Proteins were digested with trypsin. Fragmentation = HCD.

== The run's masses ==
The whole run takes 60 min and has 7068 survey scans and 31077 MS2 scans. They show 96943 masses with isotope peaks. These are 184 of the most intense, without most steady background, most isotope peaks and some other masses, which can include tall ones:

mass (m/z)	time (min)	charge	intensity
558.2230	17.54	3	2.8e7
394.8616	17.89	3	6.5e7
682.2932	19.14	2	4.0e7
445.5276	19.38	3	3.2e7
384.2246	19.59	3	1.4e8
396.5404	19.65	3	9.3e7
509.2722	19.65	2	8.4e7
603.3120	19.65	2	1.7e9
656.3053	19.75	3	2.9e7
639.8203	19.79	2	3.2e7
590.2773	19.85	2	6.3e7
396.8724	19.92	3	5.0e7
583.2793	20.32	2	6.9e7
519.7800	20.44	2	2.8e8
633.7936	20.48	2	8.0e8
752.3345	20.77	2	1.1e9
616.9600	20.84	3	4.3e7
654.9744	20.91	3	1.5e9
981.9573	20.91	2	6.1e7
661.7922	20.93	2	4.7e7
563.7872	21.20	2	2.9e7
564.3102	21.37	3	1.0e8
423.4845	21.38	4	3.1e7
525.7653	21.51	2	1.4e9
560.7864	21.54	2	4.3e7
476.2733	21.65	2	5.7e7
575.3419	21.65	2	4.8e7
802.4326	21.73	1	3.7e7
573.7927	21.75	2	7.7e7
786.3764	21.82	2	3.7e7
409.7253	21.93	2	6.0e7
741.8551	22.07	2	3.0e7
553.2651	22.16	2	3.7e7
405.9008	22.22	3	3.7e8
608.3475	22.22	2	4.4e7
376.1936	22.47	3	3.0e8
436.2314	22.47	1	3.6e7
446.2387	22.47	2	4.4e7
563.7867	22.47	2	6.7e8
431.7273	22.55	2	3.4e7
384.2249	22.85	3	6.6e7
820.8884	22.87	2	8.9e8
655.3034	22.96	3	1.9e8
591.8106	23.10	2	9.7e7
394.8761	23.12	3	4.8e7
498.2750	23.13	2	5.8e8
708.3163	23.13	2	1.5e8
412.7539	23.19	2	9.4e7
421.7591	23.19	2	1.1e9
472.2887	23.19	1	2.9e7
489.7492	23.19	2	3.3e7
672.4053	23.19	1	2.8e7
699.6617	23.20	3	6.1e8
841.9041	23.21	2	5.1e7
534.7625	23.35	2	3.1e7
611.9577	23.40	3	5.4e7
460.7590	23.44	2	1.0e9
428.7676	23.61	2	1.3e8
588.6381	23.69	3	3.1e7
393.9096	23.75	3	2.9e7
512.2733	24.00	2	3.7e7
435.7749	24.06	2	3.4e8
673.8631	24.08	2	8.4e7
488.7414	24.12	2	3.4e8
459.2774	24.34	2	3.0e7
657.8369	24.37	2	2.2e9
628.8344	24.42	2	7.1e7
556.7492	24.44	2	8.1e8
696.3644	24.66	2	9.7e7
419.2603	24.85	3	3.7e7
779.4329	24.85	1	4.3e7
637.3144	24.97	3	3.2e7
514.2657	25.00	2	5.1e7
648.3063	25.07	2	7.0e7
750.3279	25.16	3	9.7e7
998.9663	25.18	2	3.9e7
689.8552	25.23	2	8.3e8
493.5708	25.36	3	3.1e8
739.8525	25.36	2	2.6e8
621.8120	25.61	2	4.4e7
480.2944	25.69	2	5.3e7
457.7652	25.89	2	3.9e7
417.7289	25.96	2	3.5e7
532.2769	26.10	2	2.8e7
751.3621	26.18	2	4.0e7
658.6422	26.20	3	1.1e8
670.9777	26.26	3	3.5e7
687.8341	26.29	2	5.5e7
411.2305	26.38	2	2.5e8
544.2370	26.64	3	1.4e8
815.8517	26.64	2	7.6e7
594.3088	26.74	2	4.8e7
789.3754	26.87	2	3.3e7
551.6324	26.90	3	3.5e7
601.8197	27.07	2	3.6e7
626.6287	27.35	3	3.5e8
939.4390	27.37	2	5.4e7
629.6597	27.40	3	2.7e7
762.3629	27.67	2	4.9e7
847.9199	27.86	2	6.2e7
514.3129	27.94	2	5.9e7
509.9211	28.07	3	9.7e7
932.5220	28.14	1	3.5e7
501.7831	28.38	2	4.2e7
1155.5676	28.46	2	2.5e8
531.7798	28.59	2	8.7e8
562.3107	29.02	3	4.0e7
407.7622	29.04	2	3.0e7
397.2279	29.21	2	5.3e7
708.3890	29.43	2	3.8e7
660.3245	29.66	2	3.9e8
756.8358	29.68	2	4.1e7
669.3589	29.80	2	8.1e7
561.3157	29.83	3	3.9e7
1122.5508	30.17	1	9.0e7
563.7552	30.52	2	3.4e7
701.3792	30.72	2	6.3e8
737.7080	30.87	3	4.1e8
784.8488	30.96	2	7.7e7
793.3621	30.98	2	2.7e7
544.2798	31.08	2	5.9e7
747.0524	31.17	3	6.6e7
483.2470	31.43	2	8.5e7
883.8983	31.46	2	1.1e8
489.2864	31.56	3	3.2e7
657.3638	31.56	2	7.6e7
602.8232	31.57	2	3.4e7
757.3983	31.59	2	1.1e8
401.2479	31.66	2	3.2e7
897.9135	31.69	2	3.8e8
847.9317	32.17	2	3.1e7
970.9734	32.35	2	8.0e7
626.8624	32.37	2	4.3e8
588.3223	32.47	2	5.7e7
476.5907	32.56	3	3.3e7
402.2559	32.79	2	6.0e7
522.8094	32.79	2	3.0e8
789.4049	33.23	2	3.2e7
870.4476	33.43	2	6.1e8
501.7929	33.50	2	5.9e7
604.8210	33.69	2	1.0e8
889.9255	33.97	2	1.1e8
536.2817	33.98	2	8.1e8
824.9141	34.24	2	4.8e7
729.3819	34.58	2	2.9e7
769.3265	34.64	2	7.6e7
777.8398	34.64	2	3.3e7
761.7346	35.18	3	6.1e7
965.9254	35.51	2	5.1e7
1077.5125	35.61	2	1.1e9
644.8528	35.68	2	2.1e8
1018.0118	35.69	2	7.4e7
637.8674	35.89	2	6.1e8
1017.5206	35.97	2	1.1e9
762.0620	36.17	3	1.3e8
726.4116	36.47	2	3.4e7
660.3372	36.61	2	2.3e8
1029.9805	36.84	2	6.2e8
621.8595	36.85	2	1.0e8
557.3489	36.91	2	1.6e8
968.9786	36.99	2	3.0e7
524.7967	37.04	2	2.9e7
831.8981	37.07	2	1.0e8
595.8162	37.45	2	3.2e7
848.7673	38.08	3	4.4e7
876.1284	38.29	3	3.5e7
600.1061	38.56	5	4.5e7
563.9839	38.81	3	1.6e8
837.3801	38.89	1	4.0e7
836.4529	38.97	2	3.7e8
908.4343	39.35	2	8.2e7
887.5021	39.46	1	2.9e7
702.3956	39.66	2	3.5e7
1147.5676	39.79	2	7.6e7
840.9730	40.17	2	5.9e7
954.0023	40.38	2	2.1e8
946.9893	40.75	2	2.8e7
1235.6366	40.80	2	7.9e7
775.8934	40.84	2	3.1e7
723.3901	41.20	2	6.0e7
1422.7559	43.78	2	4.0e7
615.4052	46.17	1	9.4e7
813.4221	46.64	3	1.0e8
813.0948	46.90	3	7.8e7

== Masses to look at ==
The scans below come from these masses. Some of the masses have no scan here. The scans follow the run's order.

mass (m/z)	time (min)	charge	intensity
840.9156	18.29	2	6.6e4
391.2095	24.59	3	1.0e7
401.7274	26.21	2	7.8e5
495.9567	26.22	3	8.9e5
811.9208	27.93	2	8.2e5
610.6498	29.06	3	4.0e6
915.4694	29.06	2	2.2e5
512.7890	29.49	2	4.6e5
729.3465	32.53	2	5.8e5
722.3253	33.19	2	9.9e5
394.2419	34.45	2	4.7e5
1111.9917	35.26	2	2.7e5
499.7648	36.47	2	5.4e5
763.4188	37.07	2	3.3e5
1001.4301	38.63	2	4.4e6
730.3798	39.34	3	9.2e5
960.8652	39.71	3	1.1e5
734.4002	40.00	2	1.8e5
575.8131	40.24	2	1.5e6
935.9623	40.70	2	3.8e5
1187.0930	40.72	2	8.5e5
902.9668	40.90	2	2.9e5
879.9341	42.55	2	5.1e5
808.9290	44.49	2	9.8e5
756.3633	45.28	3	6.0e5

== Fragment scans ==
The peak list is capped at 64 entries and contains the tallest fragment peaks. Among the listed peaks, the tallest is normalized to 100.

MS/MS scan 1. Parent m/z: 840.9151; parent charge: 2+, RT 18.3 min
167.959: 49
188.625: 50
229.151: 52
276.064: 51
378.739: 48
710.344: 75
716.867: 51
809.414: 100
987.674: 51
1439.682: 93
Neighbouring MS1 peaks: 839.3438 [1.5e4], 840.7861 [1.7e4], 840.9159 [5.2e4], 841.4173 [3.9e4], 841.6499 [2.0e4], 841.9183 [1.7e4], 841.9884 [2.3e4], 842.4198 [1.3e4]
Matches: {"IQSDQNSVVGTNYQK": 0.60}
Fragment annotation:
y7: 809.41
y13: 1439.68
y6: 710.34

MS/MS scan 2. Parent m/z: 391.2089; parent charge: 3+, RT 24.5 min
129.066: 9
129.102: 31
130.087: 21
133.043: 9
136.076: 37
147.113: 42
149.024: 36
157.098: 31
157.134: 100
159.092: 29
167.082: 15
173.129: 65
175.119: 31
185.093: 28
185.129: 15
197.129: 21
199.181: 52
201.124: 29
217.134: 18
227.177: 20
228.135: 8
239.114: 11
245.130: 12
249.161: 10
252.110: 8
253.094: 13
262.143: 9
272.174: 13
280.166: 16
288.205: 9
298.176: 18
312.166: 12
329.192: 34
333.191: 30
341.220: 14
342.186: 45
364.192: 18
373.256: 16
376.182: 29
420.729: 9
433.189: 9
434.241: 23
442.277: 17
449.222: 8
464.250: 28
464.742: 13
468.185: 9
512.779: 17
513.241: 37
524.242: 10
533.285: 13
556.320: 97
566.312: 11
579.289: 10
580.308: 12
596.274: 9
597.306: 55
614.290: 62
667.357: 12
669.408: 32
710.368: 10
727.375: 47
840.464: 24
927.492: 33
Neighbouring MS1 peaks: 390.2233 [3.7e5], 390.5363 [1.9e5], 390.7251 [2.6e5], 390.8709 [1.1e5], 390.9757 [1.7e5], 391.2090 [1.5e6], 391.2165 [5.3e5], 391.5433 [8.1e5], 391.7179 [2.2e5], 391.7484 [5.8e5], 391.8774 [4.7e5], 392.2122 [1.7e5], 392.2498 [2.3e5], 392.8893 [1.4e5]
Matches: {"FPSLITHNDK": 0.99}
Fragment annotation:
y5: 614.29
y6: 727.38
y9³⁺: 342.19
y1: 147.11
y4: 513.24
y8: 927.49
y1-H2O: 129.10
y3: 376.18
y8²⁺: 464.25
y7: 840.46
y1-NH3: 130.09
internal-PSL: 298.18
y6²⁺: 364.19
a2: 217.13
y9²⁺: 512.78
internal-PSL-H2O: 280.17
b2: 245.13
internal-THND: 468.19
y5-H2O: 596.27
y2: 262.14
y7²⁺: 420.73
Apparently also in the isolation window: ILNIPGR [z=2] - y1 175.12, b2 227.18, y3 329.19, b3 341.22, y4 442.28, y5 556.32, y6 669.41

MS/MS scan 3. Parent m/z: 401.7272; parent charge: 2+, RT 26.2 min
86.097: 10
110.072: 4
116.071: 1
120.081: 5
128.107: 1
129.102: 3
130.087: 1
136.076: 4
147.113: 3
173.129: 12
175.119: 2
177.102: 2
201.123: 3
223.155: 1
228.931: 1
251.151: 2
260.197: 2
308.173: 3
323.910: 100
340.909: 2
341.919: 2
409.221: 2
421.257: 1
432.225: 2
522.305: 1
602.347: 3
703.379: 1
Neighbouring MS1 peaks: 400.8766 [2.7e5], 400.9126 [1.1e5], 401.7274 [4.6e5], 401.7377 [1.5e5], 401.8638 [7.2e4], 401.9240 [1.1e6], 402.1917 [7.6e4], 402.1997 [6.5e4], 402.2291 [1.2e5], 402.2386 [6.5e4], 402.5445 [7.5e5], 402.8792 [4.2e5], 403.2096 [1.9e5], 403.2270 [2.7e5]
Matches: not identified

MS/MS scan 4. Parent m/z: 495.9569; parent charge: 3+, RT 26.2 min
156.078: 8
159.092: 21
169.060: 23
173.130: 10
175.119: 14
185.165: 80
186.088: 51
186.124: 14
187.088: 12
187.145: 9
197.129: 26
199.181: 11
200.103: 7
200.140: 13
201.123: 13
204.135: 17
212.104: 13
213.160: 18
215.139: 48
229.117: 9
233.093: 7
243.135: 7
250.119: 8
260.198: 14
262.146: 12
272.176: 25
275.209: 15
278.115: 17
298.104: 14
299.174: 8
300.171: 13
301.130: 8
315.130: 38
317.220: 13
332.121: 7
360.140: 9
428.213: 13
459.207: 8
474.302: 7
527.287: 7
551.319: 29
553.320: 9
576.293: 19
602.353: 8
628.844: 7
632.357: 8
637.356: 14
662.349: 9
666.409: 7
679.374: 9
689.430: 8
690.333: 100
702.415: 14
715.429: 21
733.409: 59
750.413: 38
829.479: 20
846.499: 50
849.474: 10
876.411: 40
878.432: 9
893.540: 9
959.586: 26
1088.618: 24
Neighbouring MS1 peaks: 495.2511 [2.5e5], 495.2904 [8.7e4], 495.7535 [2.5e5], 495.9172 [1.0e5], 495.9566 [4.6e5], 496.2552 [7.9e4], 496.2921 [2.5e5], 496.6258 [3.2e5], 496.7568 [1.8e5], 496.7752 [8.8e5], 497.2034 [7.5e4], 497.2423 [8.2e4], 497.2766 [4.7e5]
Matches: {"VIGQEIITEEVKK": 0.99}
Fragment annotation:
a2: 185.17
y6: 733.41
y7: 846.50
internal-GQE: 315.13
y8: 959.59
y9: 1088.62
y7-NH3: 829.48
b2: 213.16
y2: 275.21
y11²⁺: 637.36
internal-IGQE: 428.21
internal-TEE: 360.14
internal-IGQ: 299.17
y5: 632.36
internal-TEEV: 459.21
b5: 527.29
y11-NH3²⁺: 628.84

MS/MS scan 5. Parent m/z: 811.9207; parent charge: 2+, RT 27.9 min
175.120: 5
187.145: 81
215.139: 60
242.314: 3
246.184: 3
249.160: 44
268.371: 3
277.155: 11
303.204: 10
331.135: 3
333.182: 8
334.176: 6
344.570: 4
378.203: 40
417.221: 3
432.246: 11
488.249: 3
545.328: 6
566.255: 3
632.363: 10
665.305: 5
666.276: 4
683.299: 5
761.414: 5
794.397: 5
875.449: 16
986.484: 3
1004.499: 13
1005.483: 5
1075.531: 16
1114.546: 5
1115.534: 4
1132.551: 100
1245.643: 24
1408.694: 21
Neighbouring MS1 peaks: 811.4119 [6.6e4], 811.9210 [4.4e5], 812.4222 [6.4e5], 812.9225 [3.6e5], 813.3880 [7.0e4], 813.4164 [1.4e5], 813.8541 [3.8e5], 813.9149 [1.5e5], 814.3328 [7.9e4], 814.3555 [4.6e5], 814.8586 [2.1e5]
Matches: {"TIYIGAENESIEGVK": 0.99}
Fragment annotation:
y11: 1132.55
a2: 187.15
b2: 215.14
internal-IY-CO: 249.16
b3: 378.20
y12: 1245.64
y13: 1408.69
y10: 1075.53
y8: 875.45
y9: 1004.50
internal-IY: 277.16
y4: 432.25
y6: 632.36
y3: 303.20
internal-YIG: 334.18
y5: 545.33
y11-H2O: 1114.55
y7: 761.41
y11-NH3: 1115.53
y9-H2O: 986.48
y2: 246.18

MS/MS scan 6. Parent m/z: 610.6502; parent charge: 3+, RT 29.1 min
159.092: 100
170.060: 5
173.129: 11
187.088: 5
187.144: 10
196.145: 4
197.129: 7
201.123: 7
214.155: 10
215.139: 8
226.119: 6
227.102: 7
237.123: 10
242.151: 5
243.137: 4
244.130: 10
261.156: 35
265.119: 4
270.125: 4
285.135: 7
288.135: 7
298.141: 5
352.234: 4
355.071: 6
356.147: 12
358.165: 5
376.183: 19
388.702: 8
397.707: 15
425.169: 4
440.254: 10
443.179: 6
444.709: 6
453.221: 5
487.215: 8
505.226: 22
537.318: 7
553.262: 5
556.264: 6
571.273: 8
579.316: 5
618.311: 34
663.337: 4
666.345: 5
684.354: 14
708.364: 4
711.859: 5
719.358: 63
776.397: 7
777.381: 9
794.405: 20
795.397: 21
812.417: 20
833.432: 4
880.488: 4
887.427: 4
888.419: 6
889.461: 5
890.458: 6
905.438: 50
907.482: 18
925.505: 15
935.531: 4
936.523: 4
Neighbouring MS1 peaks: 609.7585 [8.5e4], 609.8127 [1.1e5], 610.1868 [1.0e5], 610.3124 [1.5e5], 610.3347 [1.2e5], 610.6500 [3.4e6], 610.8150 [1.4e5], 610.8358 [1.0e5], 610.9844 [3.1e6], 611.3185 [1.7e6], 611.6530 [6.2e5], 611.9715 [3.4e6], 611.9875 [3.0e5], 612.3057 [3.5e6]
Matches: {"QIKPEESIWTLEDNK": 0.99}
Fragment annotation:
immonium W: 159.09
y6: 719.36
y7: 905.44
y2: 261.16
y5: 618.31
y4: 505.23
b7-NH3: 795.40
b7: 812.42
b7-H2O: 794.41
y3: 376.18
b8: 925.51
b7-H2O²⁺: 397.71
internal-PEE: 356.15
internal-SI-CO: 173.13
internal-TL-CO: 187.14
a2: 214.16
y2-NH3: 244.13
internal-TL: 215.14
y4-H2O: 487.22
internal-SI: 201.12
b13-H2O²⁺: 776.40
internal-WT: 288.14
internal-PE: 227.10
internal-TL-H2O: 197.13
y7-NH3: 888.42
y7-NH3²⁺: 444.71
internal-PEES: 443.18
internal-PEESI: 556.26
b5-NH3: 579.32
b2: 242.15
y7²⁺: 453.22
y7-H2O: 887.43
b6-NH3: 708.36
internal-LE: 243.14
internal-WT-H2O: 270.13
b3-H2O: 352.23

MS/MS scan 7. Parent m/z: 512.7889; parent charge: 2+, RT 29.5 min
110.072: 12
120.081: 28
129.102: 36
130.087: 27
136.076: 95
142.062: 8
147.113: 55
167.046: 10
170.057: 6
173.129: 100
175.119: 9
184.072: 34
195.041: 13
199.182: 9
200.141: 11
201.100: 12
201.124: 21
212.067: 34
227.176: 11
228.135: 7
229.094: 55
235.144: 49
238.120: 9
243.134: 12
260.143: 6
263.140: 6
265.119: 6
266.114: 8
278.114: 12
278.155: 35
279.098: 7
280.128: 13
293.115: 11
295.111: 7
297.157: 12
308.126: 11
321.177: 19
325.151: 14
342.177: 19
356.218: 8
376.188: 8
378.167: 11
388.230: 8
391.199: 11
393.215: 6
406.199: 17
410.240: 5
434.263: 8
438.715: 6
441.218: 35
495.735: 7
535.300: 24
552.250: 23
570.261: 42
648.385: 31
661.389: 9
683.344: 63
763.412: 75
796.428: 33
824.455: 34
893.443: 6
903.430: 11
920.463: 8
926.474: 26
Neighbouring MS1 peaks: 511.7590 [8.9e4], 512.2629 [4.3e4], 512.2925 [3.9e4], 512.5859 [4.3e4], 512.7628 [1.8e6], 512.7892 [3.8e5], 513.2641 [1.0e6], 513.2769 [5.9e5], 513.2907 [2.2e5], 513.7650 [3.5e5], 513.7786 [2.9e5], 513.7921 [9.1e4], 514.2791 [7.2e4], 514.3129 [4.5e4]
Matches: {"SIYNLISSK": 0.99}
Fragment annotation:
a2: 173.13
immonium Y: 136.08
y1: 147.11
y1-H2O: 129.10
y7: 824.46
y1-NH3: 130.09
b2: 201.12
y3: 321.18
internal-IYN: 391.20
y6: 661.39
y4: 434.26
Apparently also in the isolation window: NNIIEYMK [z=2] - b2 229.09, y2 278.16, b3 342.18, y3 441.22, y4 570.26, y5 683.34, y6 796.43

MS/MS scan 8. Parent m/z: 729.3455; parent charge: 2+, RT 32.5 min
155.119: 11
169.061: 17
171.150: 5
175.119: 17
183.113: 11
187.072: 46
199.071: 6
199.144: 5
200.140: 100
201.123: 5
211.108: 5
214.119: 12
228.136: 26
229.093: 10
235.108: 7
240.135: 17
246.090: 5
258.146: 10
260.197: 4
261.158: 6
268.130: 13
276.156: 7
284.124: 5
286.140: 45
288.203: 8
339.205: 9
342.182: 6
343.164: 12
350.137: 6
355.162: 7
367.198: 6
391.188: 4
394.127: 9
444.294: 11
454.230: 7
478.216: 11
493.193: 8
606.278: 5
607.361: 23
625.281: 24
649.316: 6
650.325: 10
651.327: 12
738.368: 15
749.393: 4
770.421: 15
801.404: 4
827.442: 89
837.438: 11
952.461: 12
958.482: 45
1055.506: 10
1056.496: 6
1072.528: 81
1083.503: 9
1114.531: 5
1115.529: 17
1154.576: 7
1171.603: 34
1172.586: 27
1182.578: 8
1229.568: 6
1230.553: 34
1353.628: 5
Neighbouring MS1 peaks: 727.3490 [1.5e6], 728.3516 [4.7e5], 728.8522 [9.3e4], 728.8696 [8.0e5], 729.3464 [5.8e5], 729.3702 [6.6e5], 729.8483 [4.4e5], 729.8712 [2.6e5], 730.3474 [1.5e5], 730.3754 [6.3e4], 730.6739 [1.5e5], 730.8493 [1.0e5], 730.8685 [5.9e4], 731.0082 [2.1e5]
Matches: {"NIDYDVIFSDEK": 0.99}
Fragment annotation:
a2: 200.14
y10: 1230.55
b2: 228.14
y5: 625.28
y9: 1115.53
y6: 738.37
y8: 952.46
b3: 343.16
y4: 478.22
y7: 837.44
y2-H2O: 258.15
internal-DYD: 394.13
internal-DYDV: 493.19
y2: 276.16
internal-FSD: 350.14
b2-NH3: 211.11
y3: 391.19
Apparently also in the isolation window: EGVVNMGYYGVLR [z=2] - y1 175.12, b2 187.07, b3 286.14, y2 288.20, y4 444.29, y5 607.36, y6 770.42, y7 827.44, y8 958.48, y9 1072.53, y10 1171.60

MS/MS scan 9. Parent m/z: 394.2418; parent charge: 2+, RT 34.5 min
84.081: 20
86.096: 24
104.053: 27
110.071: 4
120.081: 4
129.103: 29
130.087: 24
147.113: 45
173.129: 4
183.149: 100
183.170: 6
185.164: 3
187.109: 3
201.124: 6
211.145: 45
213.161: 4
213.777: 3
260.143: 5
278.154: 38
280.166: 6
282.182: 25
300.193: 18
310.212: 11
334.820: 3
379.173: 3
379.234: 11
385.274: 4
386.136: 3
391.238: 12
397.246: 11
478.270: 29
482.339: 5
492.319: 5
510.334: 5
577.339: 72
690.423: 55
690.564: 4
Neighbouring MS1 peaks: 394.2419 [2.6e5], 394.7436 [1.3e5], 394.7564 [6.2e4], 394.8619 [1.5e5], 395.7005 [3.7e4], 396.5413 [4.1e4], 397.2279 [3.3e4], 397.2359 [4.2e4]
Matches: {"PLVSLMK": 0.99}
Fragment annotation:
a2: 183.15
y5: 577.34
y6: 690.42
b2: 211.15
y1: 147.11
y2: 278.15
y4: 478.27
y1-H2O: 129.10
immonium M: 104.05
internal-LVS-H2O: 282.18
immonium L/I: 86.10
y1-NH3: 130.09
immonium K-NH3: 84.08
internal-LVS: 300.19
y3: 391.24
b4: 397.25
b3: 310.21
b4-H2O: 379.23
internal-SL: 201.12
y5-H2O²⁺: 280.17
b5-H2O: 492.32
y2-H2O: 260.14
b5: 510.33
internal-LV: 213.16
internal-SL-CO: 173.13
internal-LV-CO: 185.16
internal-VS: 187.11

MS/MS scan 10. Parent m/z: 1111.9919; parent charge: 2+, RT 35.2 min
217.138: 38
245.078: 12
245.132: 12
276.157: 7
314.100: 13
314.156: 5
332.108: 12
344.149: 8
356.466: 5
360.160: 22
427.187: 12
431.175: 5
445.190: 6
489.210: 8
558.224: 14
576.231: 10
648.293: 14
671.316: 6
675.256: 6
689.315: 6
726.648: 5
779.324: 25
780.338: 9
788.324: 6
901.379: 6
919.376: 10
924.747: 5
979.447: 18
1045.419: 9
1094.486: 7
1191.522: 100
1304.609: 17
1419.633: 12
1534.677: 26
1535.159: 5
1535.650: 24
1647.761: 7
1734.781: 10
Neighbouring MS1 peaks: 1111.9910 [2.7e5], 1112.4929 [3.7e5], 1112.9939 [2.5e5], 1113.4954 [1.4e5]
Matches: {"MIDESIDDLPDSIMNEEEK": 0.99}
Fragment annotation:
y10: 1191.52
a2: 217.14
y13: 1534.68
y6: 779.32
b3: 360.16
y8: 979.45
y11: 1304.61
y5: 648.29
b5-H2O: 558.22
internal-DES-H2O: 314.10
internal-DE: 245.08
y12: 1419.63
internal-DES: 332.11
b2: 245.13
b5: 576.23
y15: 1734.78
b8: 919.38
b4: 489.21
internal-IDD: 344.15
y9: 1094.49
y2: 276.16
y14: 1647.76
b6: 689.32
b8-H2O: 901.38
b6-H2O: 671.32

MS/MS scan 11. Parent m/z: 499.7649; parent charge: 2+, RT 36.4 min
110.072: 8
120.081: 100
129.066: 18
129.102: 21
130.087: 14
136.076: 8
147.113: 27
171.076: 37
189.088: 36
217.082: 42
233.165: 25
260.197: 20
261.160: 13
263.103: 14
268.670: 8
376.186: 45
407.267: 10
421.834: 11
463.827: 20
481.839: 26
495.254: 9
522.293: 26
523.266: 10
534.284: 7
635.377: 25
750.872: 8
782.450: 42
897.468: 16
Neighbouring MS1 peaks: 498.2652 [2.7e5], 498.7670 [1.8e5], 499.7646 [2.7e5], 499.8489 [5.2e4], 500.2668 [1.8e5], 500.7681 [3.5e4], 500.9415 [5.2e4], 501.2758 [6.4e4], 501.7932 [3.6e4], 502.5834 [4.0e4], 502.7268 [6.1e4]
Matches: {"TDFIDFIK": 0.99}
Fragment annotation:
immonium F: 120.08
internal-DFI: 376.19
y6: 782.45
b2: 217.08
a2: 189.09
y1: 147.11
y4: 522.29
y5: 635.38
internal-FI-CO: 233.17
y1-H2O: 129.10
y2: 260.20
y7: 897.47
y1-NH3: 130.09
internal-DF: 263.10
internal-FI: 261.16
y3: 407.27

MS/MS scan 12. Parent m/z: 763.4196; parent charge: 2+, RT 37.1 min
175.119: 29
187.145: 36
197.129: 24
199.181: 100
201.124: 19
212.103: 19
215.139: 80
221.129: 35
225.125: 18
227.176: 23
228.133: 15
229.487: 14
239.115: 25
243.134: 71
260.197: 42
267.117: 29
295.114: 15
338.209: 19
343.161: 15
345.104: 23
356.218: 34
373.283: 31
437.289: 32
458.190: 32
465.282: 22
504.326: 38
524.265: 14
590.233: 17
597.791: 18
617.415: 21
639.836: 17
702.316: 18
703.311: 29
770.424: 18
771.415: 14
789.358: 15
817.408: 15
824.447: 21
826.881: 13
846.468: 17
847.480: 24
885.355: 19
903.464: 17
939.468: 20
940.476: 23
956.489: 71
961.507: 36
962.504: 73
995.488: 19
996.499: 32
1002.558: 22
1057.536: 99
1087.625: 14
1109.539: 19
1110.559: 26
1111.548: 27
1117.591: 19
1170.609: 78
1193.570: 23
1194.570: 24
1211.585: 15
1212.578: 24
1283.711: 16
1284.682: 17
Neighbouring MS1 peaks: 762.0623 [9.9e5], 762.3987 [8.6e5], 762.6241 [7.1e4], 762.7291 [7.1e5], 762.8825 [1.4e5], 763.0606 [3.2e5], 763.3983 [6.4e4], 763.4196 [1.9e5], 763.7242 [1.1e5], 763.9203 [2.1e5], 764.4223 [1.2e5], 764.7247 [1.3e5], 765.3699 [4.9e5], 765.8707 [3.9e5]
Matches: {"EIILTGEAYTFIR": 0.99}
Fragment annotation:
y9: 1057.54
a2: 215.14
y10: 1170.61
b2: 243.13
y8: 956.49
b3: 356.22
y1: 175.12
y8-NH3 M+1: 940.48
y8-NH3: 939.47
b3-H2O: 338.21
y6: 770.42
b2-H2O: 225.13
y11: 1283.71

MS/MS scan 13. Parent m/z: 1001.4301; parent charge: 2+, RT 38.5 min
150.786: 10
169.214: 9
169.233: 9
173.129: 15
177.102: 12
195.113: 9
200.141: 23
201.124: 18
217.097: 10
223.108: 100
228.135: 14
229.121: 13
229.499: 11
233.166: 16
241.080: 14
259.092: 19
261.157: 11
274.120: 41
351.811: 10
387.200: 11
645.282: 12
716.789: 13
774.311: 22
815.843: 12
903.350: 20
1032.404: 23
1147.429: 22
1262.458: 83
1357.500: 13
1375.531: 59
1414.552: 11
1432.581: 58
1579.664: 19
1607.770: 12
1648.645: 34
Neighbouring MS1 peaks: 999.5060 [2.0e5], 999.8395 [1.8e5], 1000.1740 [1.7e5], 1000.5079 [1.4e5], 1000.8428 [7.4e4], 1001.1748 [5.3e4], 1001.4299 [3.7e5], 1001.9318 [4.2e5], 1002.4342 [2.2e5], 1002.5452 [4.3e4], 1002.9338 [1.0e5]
Matches: {"KEEEEEEEDDLGFSLFG": 0.99}
Fragment annotation:
y2: 223.11
b10: 1262.46
b11: 1375.53
b12: 1432.58
b14-H2O: 1648.65
b8: 1032.40
b9: 1147.43
b6: 774.31
b7: 903.35
internal-EE: 259.09
internal-SL: 201.12
internal-SL-CO: 173.13
internal-EE-H2O: 241.08
internal-DL: 229.12
b12²⁺: 716.79
b5: 645.28
b12-H2O: 1414.55

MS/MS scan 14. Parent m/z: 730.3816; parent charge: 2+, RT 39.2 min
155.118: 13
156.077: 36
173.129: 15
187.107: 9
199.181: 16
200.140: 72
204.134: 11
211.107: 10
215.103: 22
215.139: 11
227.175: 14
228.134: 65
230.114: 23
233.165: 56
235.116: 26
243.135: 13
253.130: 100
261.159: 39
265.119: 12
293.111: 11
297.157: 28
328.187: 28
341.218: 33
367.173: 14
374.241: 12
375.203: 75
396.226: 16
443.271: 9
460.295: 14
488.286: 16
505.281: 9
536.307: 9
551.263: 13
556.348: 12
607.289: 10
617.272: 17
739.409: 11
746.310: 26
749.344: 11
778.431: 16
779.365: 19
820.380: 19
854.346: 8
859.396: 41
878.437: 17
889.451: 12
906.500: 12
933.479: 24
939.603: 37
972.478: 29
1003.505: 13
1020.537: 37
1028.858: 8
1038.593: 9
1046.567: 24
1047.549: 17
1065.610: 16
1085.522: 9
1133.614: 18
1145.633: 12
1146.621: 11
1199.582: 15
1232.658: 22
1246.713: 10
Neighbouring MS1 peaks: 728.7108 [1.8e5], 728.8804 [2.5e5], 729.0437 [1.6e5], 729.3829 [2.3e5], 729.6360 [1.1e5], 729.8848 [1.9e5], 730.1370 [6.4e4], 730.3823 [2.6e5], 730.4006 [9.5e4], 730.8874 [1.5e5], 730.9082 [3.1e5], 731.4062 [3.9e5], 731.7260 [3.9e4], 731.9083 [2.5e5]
Matches: {"FLNLLIESYNPH": 0.99}
Fragment annotation:
y2: 253.13
b3: 375.20
a2: 233.17
y7: 859.40
b2: 261.16
y1: 156.08
internal-LNL: 341.22
y8: 972.48
y6: 746.31
y5: 617.27
b4: 488.29
y3: 367.17
a4: 460.30

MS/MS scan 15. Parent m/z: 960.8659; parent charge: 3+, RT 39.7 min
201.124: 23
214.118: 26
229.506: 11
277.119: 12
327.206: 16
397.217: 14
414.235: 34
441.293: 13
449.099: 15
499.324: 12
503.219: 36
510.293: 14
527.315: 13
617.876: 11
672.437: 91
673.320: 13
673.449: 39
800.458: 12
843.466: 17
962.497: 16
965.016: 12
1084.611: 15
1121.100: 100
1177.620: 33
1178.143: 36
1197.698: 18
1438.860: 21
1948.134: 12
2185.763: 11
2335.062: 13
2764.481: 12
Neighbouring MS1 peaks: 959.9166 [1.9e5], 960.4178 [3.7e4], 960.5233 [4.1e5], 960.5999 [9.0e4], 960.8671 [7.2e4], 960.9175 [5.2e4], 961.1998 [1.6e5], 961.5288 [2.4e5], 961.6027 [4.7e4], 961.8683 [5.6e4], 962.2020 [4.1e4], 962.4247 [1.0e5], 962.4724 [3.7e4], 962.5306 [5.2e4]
Matches: {"SIVNILPSESDSSIQLLQITERPNVK": 0.90}
Fragment annotation:
y20²⁺: 1121.10
b4: 414.24
y21²⁺: 1177.62
internal-VN: 214.12
b2: 201.12
y12: 1438.86
y10: 1197.70
y7: 843.47
y9: 1084.61
b5-NH3: 510.29
b5: 527.32
a5: 499.32

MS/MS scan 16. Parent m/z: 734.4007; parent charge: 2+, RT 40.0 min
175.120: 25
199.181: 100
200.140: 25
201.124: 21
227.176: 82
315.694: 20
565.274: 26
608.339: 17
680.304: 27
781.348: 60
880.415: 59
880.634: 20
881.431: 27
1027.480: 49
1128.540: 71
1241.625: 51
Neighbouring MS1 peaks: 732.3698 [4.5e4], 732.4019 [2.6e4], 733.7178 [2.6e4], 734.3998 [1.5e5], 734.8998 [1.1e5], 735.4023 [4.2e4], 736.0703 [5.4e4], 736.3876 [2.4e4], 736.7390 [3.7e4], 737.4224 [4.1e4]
Matches: {"ILLTFVTDFNER": 0.99}
Fragment annotation:
a2: 199.18
b2: 227.18
y9: 1128.54
y6: 781.35
y7: 880.42
y10: 1241.63
y8: 1027.48
y5: 680.30
y4: 565.27
y1: 175.12
internal-VT: 201.12

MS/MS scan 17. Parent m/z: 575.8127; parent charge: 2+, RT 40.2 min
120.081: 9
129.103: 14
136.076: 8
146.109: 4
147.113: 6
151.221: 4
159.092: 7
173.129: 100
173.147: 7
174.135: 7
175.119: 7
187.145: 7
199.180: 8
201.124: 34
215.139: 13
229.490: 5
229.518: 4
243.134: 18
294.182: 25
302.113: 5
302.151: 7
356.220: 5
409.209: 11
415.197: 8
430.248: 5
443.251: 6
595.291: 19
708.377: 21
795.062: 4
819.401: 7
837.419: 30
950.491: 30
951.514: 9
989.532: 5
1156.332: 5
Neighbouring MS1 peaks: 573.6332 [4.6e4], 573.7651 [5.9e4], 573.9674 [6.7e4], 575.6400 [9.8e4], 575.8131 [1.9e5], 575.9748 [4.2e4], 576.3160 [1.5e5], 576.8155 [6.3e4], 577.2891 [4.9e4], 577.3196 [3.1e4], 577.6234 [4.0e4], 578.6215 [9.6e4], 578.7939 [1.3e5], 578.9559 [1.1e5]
Matches: {"SLIEIWDFK": 0.99}
Fragment annotation:
a2: 173.13
b2: 201.12
y6: 837.42
y2: 294.18
y5: 708.38
y4: 595.29
internal-IE: 243.13
y1-H2O: 129.10
internal-IE-CO: 215.14
y3: 409.21
immonium F: 120.08
internal-IWD: 415.20
immonium W: 159.09
y6-H2O: 819.40
b4: 443.25
y1: 147.11
internal-WD: 302.11
internal-LIE: 356.22

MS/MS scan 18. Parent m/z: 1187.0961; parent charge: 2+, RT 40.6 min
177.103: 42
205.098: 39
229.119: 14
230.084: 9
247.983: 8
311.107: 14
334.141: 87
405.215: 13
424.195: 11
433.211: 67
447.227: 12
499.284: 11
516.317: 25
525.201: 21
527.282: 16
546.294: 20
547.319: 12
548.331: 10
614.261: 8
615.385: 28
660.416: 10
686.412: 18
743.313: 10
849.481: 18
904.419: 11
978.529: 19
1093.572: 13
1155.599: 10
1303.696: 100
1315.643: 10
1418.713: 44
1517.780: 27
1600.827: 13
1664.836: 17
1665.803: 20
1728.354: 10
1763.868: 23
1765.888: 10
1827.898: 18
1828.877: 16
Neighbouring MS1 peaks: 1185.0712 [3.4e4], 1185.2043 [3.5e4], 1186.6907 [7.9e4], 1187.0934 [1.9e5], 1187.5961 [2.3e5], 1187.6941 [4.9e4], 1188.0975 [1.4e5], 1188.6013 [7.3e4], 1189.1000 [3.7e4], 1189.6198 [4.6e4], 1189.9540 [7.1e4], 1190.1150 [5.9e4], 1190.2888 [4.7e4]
Matches: {"GFEVIYM(ox)VDPIDEYAVQQLK": 0.99}
Fragment annotation:
y11: 1303.70
b3: 334.14
b4: 433.21
y12: 1418.71
a2: 177.10
b2: 205.10
y5: 615.39
y13: 1517.78
y4: 516.32
internal-YM(ox)VD: 525.20
b5: 546.29
y8: 978.53
y7: 849.48
y15: 1827.90
y6: 686.41
y14: 1664.84
internal-YM(ox): 311.11
internal-EV: 229.12
y14-CH4SO: 1600.83
a4: 405.22
y9: 1093.57
y4-NH3: 499.28
internal-IYM(ox): 424.20

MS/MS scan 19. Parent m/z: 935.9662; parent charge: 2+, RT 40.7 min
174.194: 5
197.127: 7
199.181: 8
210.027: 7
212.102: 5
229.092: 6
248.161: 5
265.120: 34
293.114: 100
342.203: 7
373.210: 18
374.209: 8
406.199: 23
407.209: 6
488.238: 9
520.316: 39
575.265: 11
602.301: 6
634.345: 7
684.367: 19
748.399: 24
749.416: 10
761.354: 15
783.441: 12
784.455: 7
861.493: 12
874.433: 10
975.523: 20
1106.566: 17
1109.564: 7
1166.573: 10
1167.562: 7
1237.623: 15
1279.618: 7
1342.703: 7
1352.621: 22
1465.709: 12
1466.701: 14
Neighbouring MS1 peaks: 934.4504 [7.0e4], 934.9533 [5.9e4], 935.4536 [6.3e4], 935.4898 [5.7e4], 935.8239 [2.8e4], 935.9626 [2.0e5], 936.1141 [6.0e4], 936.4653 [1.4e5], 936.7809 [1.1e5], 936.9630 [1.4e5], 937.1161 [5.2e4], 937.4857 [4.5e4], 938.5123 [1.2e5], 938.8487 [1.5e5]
Matches: {"YEILDMMNINNPYIK": 0.90}
Fragment annotation:
b2: 293.11
y4: 520.32
a2: 265.12
y6: 748.40
b3: 406.20
y11: 1352.62
y8: 975.52
y9: 1106.57
y10: 1237.62
y12 M+1: 1466.70
y12: 1465.71
y7: 861.49
internal-PYI: 374.21
y5: 634.35
internal-ILD: 342.20
internal-NN: 229.09
internal-NP: 212.10

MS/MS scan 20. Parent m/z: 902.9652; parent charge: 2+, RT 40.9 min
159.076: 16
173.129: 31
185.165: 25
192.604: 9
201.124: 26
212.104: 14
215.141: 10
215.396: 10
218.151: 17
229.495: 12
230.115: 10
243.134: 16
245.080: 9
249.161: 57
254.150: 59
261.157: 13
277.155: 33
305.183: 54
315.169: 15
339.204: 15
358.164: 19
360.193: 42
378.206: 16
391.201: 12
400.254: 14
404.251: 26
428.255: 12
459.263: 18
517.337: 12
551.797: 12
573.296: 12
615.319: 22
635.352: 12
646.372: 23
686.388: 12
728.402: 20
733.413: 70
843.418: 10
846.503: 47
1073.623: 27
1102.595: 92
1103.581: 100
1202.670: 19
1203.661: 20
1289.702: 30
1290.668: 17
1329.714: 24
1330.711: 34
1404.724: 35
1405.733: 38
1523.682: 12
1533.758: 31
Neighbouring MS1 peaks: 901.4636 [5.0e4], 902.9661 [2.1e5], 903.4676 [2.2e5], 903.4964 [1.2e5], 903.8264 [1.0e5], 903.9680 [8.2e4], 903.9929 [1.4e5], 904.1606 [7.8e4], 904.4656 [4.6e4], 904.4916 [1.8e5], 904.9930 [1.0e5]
Matches: {"ASIEDSENLLSELVSAK": 0.99}
Fragment annotation:
y7: 733.41
b3-H2O: 254.15
y3: 305.18
y8: 846.50
y13 M+1: 1405.73
y13: 1404.72
y14: 1533.76
y12: 1289.70
y10: 1073.62
y2-NH3: 201.12
y4: 404.25
y6: 646.37
y11: 1202.67
internal-IED: 358.16
y2: 218.15
b2: 159.08
internal-NLLS: 428.26
y5: 517.34

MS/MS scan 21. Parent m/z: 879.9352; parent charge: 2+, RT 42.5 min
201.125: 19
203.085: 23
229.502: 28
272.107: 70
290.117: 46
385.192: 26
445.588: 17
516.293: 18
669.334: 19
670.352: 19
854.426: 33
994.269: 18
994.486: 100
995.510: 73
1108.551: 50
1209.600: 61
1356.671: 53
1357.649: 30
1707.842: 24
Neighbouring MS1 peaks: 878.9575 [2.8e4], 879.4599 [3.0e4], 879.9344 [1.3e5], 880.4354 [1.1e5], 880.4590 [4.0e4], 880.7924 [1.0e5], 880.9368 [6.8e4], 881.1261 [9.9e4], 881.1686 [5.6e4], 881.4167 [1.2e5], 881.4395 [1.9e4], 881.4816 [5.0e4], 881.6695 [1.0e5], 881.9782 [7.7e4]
Matches: {"MASIFTNPLDNNFFK": 0.99}
Fragment annotation:
y8: 994.49
b3-H2O: 272.11
y10: 1209.60
y11: 1356.67
y9: 1108.55
b3: 290.12
b4-H2O: 385.19
b2: 203.09
y5: 669.33
internal-SI: 201.13

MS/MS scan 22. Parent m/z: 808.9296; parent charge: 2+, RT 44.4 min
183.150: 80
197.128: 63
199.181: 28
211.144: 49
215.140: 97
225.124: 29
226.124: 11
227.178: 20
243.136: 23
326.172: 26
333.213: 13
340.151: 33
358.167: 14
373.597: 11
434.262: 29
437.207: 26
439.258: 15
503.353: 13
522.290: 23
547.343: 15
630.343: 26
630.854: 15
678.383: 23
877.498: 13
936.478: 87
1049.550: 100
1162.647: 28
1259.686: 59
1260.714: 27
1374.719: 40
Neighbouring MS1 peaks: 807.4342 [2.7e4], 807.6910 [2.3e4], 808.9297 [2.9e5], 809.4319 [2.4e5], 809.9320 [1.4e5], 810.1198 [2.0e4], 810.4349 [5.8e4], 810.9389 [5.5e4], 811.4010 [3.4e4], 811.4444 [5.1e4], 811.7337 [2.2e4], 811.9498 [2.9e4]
Matches: {"EIDPIIEEMLTSVK": 0.99}
Fragment annotation:
y9: 1049.55
a2: 215.14
y8: 936.48
internal-PI-CO: 183.15
y11: 1259.69
internal-PI: 211.14
y12: 1374.72
b3-H2O: 340.15
y4: 434.26
b2-H2O: 225.12
y10: 1162.65
internal-II-CO: 199.18
y11²⁺: 630.34
b4-H2O: 437.21
internal-IDP: 326.17
y6: 678.38
b2: 243.14
internal-II: 227.18
y5: 547.34
internal-IDPI: 439.26
b3: 358.17
y3: 333.21

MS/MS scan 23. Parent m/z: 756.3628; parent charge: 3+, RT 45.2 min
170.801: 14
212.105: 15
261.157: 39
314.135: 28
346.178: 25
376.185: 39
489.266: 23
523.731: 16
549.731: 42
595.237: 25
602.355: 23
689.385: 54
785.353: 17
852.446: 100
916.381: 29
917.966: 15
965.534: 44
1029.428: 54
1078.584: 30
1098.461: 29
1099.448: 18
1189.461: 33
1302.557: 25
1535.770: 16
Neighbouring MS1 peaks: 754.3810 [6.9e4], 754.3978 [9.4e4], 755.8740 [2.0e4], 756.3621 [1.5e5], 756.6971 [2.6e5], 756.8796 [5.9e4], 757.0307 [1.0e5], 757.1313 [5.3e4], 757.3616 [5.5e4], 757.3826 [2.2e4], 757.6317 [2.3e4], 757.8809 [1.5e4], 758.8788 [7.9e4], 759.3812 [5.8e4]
Matches: {"DEGLHTDFNC(cam)LIYSLLDNK": 0.99}
Fragment annotation:
y7: 852.45
y6: 689.39
b9: 1029.43
y8: 965.53
y3: 376.19
y2: 261.16
b10: 1189.46
b10²⁺: 595.24
b11: 1302.56
y4: 489.27
y5: 602.36

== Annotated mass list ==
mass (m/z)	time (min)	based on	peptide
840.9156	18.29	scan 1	IQSDQNSVVGTNYQK (uncertain)
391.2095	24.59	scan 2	FPSLITHNDK
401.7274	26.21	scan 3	unlabelled
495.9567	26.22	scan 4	VIGQEIITEEVKK
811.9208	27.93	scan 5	TIYIGAENESIEGVK
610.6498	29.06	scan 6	QIKPEESIWTLEDNK
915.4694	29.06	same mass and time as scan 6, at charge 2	QIKPEESIWTLEDNK
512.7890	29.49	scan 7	SIYNLISSK
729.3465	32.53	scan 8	NIDYDVIFSDEK
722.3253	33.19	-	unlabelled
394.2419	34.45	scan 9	PLVSLMK
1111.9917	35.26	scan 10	MIDESIDDLPDSIMNEEEK
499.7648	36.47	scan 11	TDFIDFIK
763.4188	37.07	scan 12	EIILTGEAYTFIR
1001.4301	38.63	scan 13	KEEEEEEEDDLGFSLFG
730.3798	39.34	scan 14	FLNLLIESYNPH
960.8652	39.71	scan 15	SIVNILPSESDSSIQLLQITERPNVK
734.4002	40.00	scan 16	ILLTFVTDFNER
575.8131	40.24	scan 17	SLIEIWDFK
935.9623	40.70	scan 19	YEILDMMNINNPYIK
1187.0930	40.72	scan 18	GFEVIYM(ox)VDPIDEYAVQQLK
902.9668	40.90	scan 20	ASIEDSENLLSELVSAK
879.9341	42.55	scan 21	MASIFTNPLDNNFFK
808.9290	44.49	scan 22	EIDPIIEEMLTSVK
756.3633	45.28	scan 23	DEGLHTDFNC(cam)LIYSLLDNK